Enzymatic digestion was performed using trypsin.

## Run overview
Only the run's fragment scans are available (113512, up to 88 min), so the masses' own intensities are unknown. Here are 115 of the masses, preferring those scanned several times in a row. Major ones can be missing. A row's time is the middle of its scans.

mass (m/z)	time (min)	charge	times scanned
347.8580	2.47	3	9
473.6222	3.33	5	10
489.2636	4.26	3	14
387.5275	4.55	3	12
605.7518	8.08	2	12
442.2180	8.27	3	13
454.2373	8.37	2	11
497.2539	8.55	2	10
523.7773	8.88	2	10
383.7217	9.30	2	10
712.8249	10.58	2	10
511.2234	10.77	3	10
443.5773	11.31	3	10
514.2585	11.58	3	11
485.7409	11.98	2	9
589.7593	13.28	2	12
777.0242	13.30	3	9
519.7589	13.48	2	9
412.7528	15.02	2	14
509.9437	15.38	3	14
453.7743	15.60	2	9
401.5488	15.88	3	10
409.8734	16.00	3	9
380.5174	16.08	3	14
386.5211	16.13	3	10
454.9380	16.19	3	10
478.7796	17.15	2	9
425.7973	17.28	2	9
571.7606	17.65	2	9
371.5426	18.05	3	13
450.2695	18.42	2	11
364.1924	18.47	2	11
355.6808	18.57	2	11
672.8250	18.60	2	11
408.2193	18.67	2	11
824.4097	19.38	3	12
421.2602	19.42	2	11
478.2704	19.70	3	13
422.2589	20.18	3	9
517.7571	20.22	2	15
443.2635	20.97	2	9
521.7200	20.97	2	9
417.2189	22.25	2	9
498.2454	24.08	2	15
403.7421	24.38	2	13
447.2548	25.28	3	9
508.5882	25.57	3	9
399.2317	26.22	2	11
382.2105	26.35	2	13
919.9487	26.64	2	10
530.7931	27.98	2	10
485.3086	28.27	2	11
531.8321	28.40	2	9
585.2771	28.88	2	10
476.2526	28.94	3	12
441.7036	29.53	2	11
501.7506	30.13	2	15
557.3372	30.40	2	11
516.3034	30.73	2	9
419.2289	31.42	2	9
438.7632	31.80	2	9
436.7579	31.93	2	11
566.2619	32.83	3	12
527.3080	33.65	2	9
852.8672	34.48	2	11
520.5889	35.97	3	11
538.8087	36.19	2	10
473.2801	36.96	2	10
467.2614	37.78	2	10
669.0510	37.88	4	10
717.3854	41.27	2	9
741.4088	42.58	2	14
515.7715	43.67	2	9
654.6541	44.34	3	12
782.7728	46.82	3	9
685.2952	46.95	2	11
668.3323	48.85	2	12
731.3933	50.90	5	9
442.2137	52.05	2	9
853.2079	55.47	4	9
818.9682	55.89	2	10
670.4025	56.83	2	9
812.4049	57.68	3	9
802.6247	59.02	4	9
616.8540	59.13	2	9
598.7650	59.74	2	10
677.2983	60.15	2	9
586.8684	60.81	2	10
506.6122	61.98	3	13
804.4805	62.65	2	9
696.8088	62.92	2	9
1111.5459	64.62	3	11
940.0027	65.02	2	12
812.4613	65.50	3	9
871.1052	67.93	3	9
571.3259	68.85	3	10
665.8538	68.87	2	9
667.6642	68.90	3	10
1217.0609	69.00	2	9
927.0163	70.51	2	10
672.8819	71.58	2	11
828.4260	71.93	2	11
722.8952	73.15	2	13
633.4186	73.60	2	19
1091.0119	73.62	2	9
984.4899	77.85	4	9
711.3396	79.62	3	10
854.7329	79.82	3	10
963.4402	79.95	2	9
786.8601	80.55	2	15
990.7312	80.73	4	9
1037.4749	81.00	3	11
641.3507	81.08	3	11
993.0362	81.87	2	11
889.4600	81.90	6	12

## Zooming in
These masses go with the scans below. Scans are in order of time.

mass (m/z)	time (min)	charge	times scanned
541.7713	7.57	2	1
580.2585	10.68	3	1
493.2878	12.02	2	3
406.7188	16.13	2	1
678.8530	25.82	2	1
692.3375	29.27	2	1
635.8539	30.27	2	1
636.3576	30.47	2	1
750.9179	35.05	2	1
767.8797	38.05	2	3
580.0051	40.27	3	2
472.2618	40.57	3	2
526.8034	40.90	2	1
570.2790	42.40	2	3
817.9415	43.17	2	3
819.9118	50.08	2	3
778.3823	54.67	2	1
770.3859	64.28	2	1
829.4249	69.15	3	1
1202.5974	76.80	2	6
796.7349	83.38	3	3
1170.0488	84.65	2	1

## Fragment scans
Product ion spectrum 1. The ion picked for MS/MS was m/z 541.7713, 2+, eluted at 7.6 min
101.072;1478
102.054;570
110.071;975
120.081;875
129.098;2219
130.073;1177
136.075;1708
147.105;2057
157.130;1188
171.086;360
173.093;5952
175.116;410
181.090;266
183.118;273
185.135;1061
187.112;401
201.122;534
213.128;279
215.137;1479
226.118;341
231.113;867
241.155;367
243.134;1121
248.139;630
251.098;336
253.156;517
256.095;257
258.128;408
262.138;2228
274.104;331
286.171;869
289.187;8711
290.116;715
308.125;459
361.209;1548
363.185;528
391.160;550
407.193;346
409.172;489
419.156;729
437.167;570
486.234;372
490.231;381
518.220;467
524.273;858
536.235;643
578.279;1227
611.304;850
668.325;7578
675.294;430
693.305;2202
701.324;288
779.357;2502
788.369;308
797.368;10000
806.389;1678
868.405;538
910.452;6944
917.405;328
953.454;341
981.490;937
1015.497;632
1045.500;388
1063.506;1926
Leading candidate: TAIEGSYVDK, 99%
Peak assignments:
262.138,y2
361.209,y3
524.273,y4
611.304,y5
668.325,y6
797.368,y7
910.452,y8
981.490,y9
173.093,b2
779.357,y7-H2O
243.134,internal IE
256.095,internal EGS-H2O
274.104,internal EGS
290.116,internal GSY-H2O
308.125,internal GSY
407.193,internal GSYV
437.167,internal EGSY
102.054,E immonium
136.075,Y immonium

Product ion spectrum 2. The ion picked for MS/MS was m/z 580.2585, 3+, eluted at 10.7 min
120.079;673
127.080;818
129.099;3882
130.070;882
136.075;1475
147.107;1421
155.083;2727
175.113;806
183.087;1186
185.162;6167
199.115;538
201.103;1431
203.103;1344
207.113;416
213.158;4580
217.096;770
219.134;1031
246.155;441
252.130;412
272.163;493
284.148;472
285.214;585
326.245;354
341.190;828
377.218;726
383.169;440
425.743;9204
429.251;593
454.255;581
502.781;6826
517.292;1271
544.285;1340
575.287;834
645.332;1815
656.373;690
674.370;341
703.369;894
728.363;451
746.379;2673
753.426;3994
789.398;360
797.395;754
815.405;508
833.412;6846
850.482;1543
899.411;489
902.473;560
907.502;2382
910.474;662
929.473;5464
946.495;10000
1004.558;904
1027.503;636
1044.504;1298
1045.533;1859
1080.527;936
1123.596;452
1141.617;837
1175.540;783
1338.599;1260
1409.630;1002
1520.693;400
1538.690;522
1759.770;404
Leading candidate: EAEAYMDPEKAEEAR, 90%
Peak assignments:
246.155,y2
575.287,y5
703.369,y6
929.473,y8
1044.504,y9
1175.540,y10
1338.599,y11
1409.630,y12
1538.690,y13
815.405,y7-NH3
1520.693,y13-H2O
136.075,Y immonium

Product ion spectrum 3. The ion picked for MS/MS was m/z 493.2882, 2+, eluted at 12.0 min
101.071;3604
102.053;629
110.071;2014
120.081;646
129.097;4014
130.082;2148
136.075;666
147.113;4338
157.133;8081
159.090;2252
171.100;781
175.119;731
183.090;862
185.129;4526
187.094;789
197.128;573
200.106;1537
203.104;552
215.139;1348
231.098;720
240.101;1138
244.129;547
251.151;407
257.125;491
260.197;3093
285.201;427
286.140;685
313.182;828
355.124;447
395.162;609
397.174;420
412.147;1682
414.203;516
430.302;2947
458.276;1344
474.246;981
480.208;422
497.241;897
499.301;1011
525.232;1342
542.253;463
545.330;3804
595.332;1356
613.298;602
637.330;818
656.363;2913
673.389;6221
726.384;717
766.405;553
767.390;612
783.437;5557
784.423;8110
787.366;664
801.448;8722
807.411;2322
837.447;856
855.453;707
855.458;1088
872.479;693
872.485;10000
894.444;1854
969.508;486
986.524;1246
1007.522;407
Leading candidate: LAQQDGLLK, 99%
Peak assignments:
147.113,y1
260.197,y2
430.302,y4
545.330,y5
673.389,y6
801.448,y7
872.485,y8
185.129,b2
313.182,b3
613.298,b6
726.384,b7
656.363,y6-NH3
783.437,y7-H2O
784.423,y7-NH3
855.458,y8-NH3
157.133,a2
257.125,internal QQ
286.140,internal DGL
101.071,Q immonium

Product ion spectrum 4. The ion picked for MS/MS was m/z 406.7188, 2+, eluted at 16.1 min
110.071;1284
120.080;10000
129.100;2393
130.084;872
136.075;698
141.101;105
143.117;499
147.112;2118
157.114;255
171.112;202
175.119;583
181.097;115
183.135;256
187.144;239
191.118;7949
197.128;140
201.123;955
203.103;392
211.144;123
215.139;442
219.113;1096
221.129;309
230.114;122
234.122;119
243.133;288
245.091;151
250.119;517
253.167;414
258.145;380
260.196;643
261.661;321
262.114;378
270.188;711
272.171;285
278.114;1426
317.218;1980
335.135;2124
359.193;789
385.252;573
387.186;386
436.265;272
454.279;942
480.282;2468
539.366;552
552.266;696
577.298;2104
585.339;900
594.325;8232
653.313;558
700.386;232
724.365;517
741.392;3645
Leading candidate: AFNYGLK, 99%
Peak assignments:
147.112,y1
260.196,y2
317.218,y3
480.282,y4
594.325,y5
741.392,y6
219.113,b2
130.084,y1-NH3
577.298,y5-NH3
724.365,y6-NH3
191.118,a2
143.117,internal GL-CO
171.112,internal GL
250.119,internal NY-CO
278.114,internal NY
335.135,internal NYG
120.080,F immonium
136.075,Y immonium

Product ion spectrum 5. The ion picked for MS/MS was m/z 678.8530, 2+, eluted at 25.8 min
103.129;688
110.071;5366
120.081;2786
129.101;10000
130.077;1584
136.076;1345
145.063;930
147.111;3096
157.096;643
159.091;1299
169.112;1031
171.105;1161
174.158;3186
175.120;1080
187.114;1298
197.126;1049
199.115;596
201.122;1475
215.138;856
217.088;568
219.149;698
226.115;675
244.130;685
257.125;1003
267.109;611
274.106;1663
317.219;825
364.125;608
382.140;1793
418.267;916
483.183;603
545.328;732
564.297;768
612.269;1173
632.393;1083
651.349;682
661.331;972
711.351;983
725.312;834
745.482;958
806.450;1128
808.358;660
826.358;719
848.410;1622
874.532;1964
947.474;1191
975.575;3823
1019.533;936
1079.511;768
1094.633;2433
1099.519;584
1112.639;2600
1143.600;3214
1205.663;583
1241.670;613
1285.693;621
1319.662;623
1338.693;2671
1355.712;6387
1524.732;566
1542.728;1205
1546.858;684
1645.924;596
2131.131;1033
Leading candidate: DEHTEITLTGLK, 99%
Peak assignments:
147.111,y1
317.219,y3
418.267,y4
632.393,y6
745.482,y7
874.532,y8
975.575,y9
1112.639,y10
1241.670,y11
382.140,b3
483.183,b4
725.312,b6
826.358,b7
129.101,y1-H2O
1094.633,y10-H2O
364.125,b3-H2O
808.358,b7-H2O
1079.511,b10-H2O
110.071,H immonium

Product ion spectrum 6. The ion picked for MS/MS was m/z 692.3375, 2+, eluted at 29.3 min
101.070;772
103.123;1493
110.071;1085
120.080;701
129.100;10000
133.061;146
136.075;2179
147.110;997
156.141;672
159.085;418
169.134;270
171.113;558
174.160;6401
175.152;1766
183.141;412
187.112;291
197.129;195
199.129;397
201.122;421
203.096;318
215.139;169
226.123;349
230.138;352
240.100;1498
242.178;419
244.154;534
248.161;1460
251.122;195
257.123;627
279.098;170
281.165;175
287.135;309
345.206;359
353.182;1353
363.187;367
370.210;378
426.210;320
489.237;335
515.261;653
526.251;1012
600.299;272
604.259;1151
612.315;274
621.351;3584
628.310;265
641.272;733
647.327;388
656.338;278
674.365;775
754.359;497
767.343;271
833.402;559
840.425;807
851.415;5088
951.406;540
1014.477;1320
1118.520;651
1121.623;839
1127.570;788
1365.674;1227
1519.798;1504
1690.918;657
Leading candidate: QQLYPLDYDTK, 90%
Peak assignments:
147.110,y1
248.161,y2
363.187,y3
526.251,y4
641.272,y5
754.359,y6
851.415,y7
426.210,y7²⁺
1014.477,y8
1127.570,y9
628.310,y10²⁺
257.123,b2
370.210,b3
833.402,y7-H2O
240.100,b2-NH3
353.182,b3-NH3
515.261,b4-H2O
612.315,b5-H2O
840.425,b7-H2O
1118.520,b9-H2O
101.070,a1
489.237,internal YPLD
604.259,internal PLDYD
136.075,Y immonium

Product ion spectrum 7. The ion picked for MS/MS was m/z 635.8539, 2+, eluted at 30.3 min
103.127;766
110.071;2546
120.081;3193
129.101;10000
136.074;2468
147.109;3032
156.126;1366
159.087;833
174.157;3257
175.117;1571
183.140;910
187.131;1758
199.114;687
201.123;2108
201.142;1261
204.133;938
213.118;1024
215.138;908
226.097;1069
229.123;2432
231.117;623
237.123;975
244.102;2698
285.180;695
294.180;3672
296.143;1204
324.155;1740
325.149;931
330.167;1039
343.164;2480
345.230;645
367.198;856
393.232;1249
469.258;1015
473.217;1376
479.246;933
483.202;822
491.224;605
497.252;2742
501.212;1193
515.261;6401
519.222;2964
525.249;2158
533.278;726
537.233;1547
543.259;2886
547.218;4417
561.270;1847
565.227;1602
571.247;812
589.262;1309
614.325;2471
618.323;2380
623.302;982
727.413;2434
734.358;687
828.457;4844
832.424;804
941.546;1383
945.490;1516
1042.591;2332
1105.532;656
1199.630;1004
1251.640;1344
Leading candidate: VETLTLVPQDR, 99%
Peak assignments:
175.117,y1
515.261,y4
614.325,y5
727.413,y6
828.457,y7
941.546,y8
1042.591,y9
330.167,b3
497.252,y4-H2O
201.123,a2

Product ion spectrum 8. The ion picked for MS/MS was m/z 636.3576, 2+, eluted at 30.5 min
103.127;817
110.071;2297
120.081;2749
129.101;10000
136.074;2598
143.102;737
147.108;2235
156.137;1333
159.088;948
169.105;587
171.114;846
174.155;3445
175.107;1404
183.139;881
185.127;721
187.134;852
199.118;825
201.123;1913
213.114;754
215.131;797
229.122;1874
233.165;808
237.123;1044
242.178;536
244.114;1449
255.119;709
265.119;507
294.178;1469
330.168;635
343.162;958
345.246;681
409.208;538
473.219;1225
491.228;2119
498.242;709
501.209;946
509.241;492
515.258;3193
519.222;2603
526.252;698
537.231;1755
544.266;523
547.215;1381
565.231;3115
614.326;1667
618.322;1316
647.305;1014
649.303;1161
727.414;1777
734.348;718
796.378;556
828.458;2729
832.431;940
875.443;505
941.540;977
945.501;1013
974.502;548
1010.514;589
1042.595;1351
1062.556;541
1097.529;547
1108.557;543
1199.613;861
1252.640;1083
Leading candidate: VETLTLVPQDR with an M+1 precursor, 99%
Peak assignments:
515.258,y4
614.326,y5
727.414,y6
828.458,y7
941.540,y8
1042.595,y9
229.122,b2
330.168,b3
201.123,a2

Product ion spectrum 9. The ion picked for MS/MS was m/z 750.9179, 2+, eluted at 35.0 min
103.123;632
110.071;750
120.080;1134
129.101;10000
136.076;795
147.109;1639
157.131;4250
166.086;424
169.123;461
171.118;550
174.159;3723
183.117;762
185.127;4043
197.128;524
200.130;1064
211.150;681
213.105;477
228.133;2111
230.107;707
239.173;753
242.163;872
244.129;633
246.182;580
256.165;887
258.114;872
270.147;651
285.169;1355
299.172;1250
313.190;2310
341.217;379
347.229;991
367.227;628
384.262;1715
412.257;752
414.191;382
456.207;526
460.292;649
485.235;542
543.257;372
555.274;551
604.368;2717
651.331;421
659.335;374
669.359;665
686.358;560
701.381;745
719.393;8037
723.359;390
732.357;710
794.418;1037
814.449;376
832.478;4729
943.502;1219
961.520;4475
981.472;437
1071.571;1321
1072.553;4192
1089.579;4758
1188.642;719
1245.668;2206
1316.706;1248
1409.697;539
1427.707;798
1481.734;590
Leading candidate: ALAGVQEIDGSLTVK, 99%
Peak assignments:
246.182,y2
347.229,y3
604.368,y6
719.393,y7
832.478,y8
961.520,y9
1089.579,y10
1188.642,y11
1245.668,y12
1316.706,y13
185.127,b2
256.165,b3
313.190,b4
412.257,b5
669.359,b7
129.101,y1-H2O
701.381,y7-H2O
943.502,y9-H2O
1071.571,y10-H2O
1072.553,y10-NH3
157.131,a2
384.262,a5
228.133,internal VQ
341.217,internal LAGV

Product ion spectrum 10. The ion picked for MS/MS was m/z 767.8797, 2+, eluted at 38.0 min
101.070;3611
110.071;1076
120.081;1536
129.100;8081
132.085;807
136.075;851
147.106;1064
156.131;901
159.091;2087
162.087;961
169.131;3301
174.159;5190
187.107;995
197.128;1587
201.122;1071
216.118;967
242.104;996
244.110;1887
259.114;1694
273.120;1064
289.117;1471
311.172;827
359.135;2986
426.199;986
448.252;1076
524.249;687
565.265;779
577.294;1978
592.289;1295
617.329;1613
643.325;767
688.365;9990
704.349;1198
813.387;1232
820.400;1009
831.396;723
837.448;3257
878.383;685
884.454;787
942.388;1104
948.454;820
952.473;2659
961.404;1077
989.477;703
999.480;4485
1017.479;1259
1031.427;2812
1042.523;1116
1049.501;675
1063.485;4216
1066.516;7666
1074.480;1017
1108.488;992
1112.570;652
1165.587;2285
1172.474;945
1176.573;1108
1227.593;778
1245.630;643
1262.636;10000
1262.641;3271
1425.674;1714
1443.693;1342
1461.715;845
Leading candidate: SGQPVNDFIETATR, 99%
Peak assignments:
448.252,y4
577.294,y5
837.448,y7
952.473,y8
1066.516,y9
1165.587,y10
1262.636,y11
273.120,b3
311.172,internal PVN
426.199,internal PVND
101.070,Q immonium
120.081,F immonium

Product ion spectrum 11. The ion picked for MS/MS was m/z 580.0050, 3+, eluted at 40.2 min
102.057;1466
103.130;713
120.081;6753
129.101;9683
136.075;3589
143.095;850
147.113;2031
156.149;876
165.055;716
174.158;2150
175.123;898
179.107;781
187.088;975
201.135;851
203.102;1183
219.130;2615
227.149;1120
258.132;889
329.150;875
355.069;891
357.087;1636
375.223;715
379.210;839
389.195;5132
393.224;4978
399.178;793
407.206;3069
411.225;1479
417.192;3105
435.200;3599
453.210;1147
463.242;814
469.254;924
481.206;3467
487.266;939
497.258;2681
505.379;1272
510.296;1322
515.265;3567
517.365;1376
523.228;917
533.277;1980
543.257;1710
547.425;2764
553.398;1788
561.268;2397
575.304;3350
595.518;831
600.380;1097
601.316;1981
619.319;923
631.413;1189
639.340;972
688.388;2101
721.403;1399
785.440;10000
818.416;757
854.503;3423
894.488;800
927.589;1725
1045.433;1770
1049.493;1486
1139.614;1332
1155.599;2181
Leading candidate: IKELLAEGVPIAEVEK, 90%
Peak assignments:
147.113,y1
375.223,y3
575.304,y5
688.388,y6
785.440,y7
393.224,y7²⁺
854.503,b8
129.101,y1-H2O
411.225,internal PIAE
510.296,internal PIAEV

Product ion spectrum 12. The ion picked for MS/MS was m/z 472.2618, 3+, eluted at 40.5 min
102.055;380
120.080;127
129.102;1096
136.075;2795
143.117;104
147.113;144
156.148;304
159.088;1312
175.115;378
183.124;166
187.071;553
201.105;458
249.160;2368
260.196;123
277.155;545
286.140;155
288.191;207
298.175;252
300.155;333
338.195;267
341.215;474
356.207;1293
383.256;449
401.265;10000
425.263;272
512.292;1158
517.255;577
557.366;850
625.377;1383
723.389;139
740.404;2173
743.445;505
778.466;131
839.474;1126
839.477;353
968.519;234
Leading candidate: IYIGEVDISHIR, 99%
Peak assignments:
425.263,y3
512.292,y4
625.377,y5
740.404,y6
839.474,y7
968.519,y8
277.155,b2
249.160,a2
286.140,internal GEV
300.155,internal IGE
102.055,E immonium
136.075,Y immonium

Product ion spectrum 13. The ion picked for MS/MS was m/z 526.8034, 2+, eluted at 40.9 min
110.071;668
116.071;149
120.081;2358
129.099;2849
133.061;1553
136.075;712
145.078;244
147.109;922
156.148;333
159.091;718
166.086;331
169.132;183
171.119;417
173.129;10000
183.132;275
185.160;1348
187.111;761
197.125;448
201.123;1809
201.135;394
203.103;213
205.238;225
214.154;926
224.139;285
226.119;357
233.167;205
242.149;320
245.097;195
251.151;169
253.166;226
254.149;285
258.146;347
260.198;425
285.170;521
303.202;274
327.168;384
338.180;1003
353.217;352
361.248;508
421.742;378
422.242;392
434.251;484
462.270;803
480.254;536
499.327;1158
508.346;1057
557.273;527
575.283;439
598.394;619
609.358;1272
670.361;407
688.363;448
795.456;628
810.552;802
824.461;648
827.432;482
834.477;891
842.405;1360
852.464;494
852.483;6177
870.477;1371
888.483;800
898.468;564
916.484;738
Leading candidate: SLGSVFTTIK, 98%
Peak assignments:
260.198,y2
361.248,y3
609.358,y5
795.456,y7
852.483,y8
201.123,b2
258.146,b3
834.477,y8-H2O
327.168,b4-H2O
888.483,b9-H2O
173.129,a2
203.103,internal TT
120.081,F immonium

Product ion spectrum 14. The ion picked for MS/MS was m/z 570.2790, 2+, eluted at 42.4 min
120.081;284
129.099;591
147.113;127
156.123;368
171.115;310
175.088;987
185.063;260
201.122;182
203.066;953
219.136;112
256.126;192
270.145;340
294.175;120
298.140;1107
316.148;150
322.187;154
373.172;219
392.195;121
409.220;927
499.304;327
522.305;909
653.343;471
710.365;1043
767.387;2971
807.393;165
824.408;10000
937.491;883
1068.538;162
Leading candidate: DSLGGGMISFR, 99%
Peak assignments:
322.187,y2
409.220,y3
522.305,y4
653.343,y5
710.365,y6
767.387,y7
824.408,y8
937.491,y9
203.066,b2
316.148,b3
373.172,b4
392.195,y3-NH3
298.140,b3-H2O
171.115,internal LG
201.122,internal SL
120.081,F immonium

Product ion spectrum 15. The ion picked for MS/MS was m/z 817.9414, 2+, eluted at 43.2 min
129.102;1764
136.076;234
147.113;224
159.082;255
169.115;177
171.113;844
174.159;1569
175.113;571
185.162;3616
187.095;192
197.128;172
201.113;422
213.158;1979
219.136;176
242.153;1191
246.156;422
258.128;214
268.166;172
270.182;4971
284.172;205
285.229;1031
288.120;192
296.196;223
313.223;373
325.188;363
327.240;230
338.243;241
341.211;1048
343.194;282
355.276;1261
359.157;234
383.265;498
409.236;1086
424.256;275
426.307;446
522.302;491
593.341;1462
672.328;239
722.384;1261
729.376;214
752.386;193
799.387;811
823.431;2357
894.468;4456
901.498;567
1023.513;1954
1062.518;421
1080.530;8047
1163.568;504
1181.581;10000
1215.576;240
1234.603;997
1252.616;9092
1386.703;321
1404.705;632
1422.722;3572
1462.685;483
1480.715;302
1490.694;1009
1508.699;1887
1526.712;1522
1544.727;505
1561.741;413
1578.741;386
Leading candidate: LVGLATGEATEALYAR, 99%
Peak assignments:
246.156,y2
522.302,y4
593.341,y5
722.384,y6
823.431,y7
894.468,y8
1023.513,y9
1080.530,y10
1181.581,y11
1252.616,y12
1422.722,y14
213.158,b2
270.182,b3
383.265,b4
1062.518,y10-H2O
1163.568,y11-H2O
1234.603,y12-H2O
1404.705,y14-H2O
171.113,internal GL
288.120,internal TGE
359.157,internal ATGE
136.076,Y immonium

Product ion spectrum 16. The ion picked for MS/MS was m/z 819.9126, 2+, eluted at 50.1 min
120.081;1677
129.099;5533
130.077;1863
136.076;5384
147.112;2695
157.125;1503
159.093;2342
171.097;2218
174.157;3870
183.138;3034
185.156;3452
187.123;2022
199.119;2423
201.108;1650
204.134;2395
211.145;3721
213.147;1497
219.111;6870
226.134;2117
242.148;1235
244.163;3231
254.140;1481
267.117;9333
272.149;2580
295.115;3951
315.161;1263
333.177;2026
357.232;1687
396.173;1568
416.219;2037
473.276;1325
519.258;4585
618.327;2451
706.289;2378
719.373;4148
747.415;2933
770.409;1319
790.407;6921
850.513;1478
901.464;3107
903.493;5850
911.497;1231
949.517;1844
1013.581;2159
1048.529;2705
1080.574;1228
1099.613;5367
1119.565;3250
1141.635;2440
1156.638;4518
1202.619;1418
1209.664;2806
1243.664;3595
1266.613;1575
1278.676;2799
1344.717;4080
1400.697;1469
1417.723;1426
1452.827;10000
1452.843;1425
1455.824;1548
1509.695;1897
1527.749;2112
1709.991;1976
Leading candidate: YMTSGPVLATVWEGK, 99%
Peak assignments:
147.112,y1
204.134,y2
333.177,y3
519.258,y4
618.327,y5
719.373,y6
790.407,y7
903.493,y8
1099.613,y10
1156.638,y11
1243.664,y12
1344.717,y13
295.115,b2
267.117,a2
136.076,Y immonium
159.093,W immonium

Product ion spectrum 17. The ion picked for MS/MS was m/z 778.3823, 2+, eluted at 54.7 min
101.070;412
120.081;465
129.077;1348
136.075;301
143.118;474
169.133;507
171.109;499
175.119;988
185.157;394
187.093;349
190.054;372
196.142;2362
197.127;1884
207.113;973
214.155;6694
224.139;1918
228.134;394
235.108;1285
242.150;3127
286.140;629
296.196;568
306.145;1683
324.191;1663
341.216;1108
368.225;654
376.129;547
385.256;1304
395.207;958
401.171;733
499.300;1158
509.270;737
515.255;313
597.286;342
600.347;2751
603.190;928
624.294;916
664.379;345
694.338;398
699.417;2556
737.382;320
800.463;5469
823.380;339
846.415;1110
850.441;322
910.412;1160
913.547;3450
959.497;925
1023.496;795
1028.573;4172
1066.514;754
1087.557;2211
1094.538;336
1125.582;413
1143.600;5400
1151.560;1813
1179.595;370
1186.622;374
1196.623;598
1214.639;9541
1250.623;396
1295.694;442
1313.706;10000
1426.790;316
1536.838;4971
Leading candidate: SFAVGALSEM[Oxidation]ALGMR, 70%; or SFAVGALSEMALGM[Oxidation]R, 20%
Peak assignments, assuming the first:
175.119,y1
694.338,y6
823.380,y7
910.412,y8
1023.496,y9
1094.538,y10
1151.560,y11
235.108,b2
306.145,b3
846.415,y8-CH4SO
959.497,y9-CH4SO
1087.557,y11-CH4SO
1186.622,y12-CH4SO
207.113,a2
120.081,F immonium

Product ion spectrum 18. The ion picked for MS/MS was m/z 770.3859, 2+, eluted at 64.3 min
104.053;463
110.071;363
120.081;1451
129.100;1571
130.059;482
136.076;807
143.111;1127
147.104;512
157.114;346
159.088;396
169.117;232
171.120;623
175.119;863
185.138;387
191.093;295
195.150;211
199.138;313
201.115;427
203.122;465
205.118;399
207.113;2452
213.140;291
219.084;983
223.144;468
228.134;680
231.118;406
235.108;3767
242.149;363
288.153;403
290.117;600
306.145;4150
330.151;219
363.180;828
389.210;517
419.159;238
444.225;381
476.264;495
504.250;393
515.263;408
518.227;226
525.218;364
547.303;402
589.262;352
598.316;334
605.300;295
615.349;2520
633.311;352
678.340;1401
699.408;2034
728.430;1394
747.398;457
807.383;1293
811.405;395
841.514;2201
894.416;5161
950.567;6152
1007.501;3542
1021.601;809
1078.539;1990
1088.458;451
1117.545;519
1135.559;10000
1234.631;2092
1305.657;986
Leading candidate: SFAVGALSEMALGMR, 99%
Peak assignments:
175.119,y1
363.180,y3
476.264,y4
547.303,y5
678.340,y6
807.383,y7
894.416,y8
1007.501,y9
504.250,y9²⁺
1078.539,y10
1135.559,y11
1305.657,y13
235.108,b2
306.145,b3
1117.545,y11-H2O
444.225,b5-H2O
515.263,b6-H2O
207.113,a2
228.134,internal AVG
242.149,internal GAL
419.159,internal SEMA
104.053,M immonium
120.081,F immonium

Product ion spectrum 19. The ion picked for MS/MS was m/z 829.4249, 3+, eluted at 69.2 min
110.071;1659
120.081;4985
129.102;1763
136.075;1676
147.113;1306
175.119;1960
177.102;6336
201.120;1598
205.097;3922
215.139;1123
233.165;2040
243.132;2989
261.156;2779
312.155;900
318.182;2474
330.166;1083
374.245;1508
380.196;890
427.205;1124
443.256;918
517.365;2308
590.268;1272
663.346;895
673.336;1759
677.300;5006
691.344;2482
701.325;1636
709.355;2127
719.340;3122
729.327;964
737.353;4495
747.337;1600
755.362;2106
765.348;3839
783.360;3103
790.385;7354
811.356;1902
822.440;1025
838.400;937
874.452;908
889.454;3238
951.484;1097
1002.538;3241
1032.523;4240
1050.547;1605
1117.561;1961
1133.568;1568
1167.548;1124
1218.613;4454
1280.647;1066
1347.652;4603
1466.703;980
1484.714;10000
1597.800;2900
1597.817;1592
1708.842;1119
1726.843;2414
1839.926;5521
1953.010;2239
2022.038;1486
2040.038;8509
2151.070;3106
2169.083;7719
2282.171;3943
Leading candidate: GFLESILELHETDLVLSYHDR, 99%
Peak assignments:
175.119,y1
427.205,y3
590.268,y4
677.300,y5
790.385,y6
1117.561,y9
1218.613,y10
1347.652,y11
1597.800,y13
1726.843,y14
1839.926,y15
1953.010,y16
2040.038,y17
2169.083,y18
2282.171,y19
205.097,b2
318.182,b3
1597.817,b14
1708.842,y14-H2O
2022.038,y17-H2O
2151.070,y18-H2O
1466.703,b13-H2O
177.102,a2
215.139,internal LE-CO
243.132,internal LE
312.155,internal LES-H2O
330.166,internal LES
380.196,internal ELH
110.071,H immonium
120.081,F immonium
136.075,Y immonium

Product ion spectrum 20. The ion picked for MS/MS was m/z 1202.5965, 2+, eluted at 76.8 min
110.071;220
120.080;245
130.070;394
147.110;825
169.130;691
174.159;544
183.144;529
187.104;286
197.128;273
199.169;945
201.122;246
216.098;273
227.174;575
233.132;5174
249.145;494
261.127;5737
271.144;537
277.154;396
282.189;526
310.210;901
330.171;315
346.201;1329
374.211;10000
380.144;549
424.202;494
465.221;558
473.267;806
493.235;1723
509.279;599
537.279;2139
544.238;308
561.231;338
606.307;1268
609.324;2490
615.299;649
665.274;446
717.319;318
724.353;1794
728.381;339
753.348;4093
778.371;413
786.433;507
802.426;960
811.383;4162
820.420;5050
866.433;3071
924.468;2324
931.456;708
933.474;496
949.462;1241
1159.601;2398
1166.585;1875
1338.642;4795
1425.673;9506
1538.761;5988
Leading candidate: M[Oxidation]IIYTDIISGDELLSDAYDLK, 99%
Peak assignments:
147.110,y1
609.324,y5
724.353,y6
811.383,y7
924.468,y8
1166.585,y10
1338.642,y12
1425.673,y13
1538.761,y14
261.127,b2
374.211,b3
537.279,b4
753.348,b6
866.433,b7
197.128,b2-CH4SO
310.210,b3-CH4SO
233.132,a2
509.279,a4
201.122,internal IS
227.174,internal II
277.154,internal IY
380.144,internal YTD

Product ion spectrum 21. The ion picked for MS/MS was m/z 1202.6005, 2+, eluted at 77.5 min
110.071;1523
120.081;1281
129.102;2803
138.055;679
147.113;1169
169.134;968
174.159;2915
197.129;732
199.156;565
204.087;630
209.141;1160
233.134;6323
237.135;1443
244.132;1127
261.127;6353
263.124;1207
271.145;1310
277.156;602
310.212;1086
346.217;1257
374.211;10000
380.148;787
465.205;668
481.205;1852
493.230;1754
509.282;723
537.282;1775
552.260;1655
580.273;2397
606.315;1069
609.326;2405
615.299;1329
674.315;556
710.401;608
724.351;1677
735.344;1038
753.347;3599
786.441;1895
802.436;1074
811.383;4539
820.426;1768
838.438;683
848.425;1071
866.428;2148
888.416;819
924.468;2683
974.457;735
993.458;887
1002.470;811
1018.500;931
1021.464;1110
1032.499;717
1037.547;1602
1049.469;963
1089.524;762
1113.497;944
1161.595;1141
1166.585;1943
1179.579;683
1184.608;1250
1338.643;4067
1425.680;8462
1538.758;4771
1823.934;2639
Same precursor as scan 20. Recurring here: scan 20's y5, y6, y7, y8, y10, y12, y13 and y14.
Leading candidate: M[Oxidation]IIYTDIISGDELLSDAYDLK, 99%
Peak assignments:
147.113,y1
609.326,y5
724.351,y6
811.383,y7
924.468,y8
1037.547,y9
1166.585,y10
1338.643,y12
1425.680,y13
1538.758,y14
261.127,b2
374.211,b3
753.347,b6
866.428,b7
129.102,y1-H2O
197.129,b2-CH4SO
310.212,b3-CH4SO
735.344,b6-H2O
802.436,b7-CH4SO
848.425,b7-H2O
233.134,a2
346.217,a3
838.438,a7
277.156,internal IY
380.148,internal YTD
493.230,internal IYTD

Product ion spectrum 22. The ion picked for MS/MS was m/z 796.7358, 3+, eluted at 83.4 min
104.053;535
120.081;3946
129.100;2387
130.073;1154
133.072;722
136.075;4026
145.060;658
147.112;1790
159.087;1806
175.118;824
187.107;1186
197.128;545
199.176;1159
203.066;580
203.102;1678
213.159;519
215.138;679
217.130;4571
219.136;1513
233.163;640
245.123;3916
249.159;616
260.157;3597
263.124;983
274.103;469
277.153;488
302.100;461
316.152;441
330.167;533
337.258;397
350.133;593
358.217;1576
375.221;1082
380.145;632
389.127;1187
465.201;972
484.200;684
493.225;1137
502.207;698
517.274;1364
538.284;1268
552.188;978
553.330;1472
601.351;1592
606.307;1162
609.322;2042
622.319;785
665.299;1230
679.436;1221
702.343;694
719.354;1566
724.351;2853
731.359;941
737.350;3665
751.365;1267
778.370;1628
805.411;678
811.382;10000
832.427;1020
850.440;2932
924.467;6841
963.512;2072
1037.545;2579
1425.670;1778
Against scan 20, the neutral mass is about 15.99 Da lighter. Recurring here: scan 20's y1, y5, y6, y7, y8 and y13. Moved by the same mass: that scan's b3 to 358.217, b6 to 737.350, b7 to 850.440.
Leading candidate: MIIYTDIISGDELLSDAYDLK, 99%
Peak assignments:
147.112,y1
375.221,y3
538.284,y4
609.322,y5
724.351,y6
811.382,y7
924.467,y8
1037.545,y9
1425.670,y13
358.217,b3
622.319,b5
737.350,b6
850.440,b7
963.512,b8
129.100,y1-H2O
719.354,b6-H2O
832.427,b7-H2O
145.060,internal SG
203.066,internal SD
249.159,internal IY-CO
274.103,internal SDA
277.153,internal IY
330.167,internal TDI
350.133,internal DAY
380.145,internal YTD
389.127,internal SGDE
493.225,internal IYTD
104.053,M immonium
136.075,Y immonium

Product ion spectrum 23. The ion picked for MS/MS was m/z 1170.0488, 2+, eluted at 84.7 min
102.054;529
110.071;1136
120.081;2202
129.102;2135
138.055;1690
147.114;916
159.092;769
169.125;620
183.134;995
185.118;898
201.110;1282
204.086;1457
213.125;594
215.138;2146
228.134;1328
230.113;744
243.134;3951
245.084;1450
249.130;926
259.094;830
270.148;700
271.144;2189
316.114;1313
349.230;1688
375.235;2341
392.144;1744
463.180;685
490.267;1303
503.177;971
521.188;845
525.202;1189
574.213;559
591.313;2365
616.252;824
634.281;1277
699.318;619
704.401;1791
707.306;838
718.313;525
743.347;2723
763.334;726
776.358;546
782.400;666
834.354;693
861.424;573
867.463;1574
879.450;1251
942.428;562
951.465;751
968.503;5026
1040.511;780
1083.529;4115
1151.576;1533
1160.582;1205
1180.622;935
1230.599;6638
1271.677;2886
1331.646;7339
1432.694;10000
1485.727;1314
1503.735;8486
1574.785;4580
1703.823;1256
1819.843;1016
Leading candidate: LEEFDEAATTFDTYLTDLSR with an M+2 precursor, 99%
Peak assignments:
375.235,y3
490.267,y4
591.313,y5
704.401,y6
867.463,y7
968.503,y8
1083.529,y9
1230.599,y10
1331.646,y11
1432.694,y12
1503.735,y13
1574.785,y14
1703.823,y15
243.134,b2
634.281,b5
834.354,b7
951.465,y8-NH3
1485.727,y13-H2O
616.252,b5-H2O
215.138,a2
259.094,internal EE
316.114,internal DEA
392.144,internal EFD
521.188,internal EEFD
120.081,F immonium

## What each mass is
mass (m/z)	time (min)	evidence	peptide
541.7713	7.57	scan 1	TAIEGSYVDK
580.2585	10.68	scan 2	EAEAYMDPEKAEEAR
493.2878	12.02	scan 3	LAQQDGLLK
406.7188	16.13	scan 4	AFNYGLK
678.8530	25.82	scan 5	DEHTEITLTGLK
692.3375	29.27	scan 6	QQLYPLDYDTK
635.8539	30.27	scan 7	VETLTLVPQDR
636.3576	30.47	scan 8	VETLTLVPQDR with an M+1 precursor
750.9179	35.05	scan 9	ALAGVQEIDGSLTVK
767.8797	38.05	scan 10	SGQPVNDFIETATR
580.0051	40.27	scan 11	IKELLAEGVPIAEVEK
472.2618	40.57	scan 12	IYIGEVDISHIR
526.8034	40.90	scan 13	SLGSVFTTIK
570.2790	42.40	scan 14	DSLGGGMISFR
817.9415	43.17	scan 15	LVGLATGEATEALYAR
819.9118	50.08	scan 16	YMTSGPVLATVWEGK
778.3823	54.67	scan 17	SFAVGALSEM[Oxidation]ALGMR (site uncertain)
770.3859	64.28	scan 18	SFAVGALSEMALGMR
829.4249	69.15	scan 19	GFLESILELHETDLVLSYHDR
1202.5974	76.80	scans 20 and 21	M[Oxidation]IIYTDIISGDELLSDAYDLK
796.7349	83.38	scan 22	MIIYTDIISGDELLSDAYDLK
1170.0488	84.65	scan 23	LEEFDEAATTFDTYLTDLSR with an M+2 precursor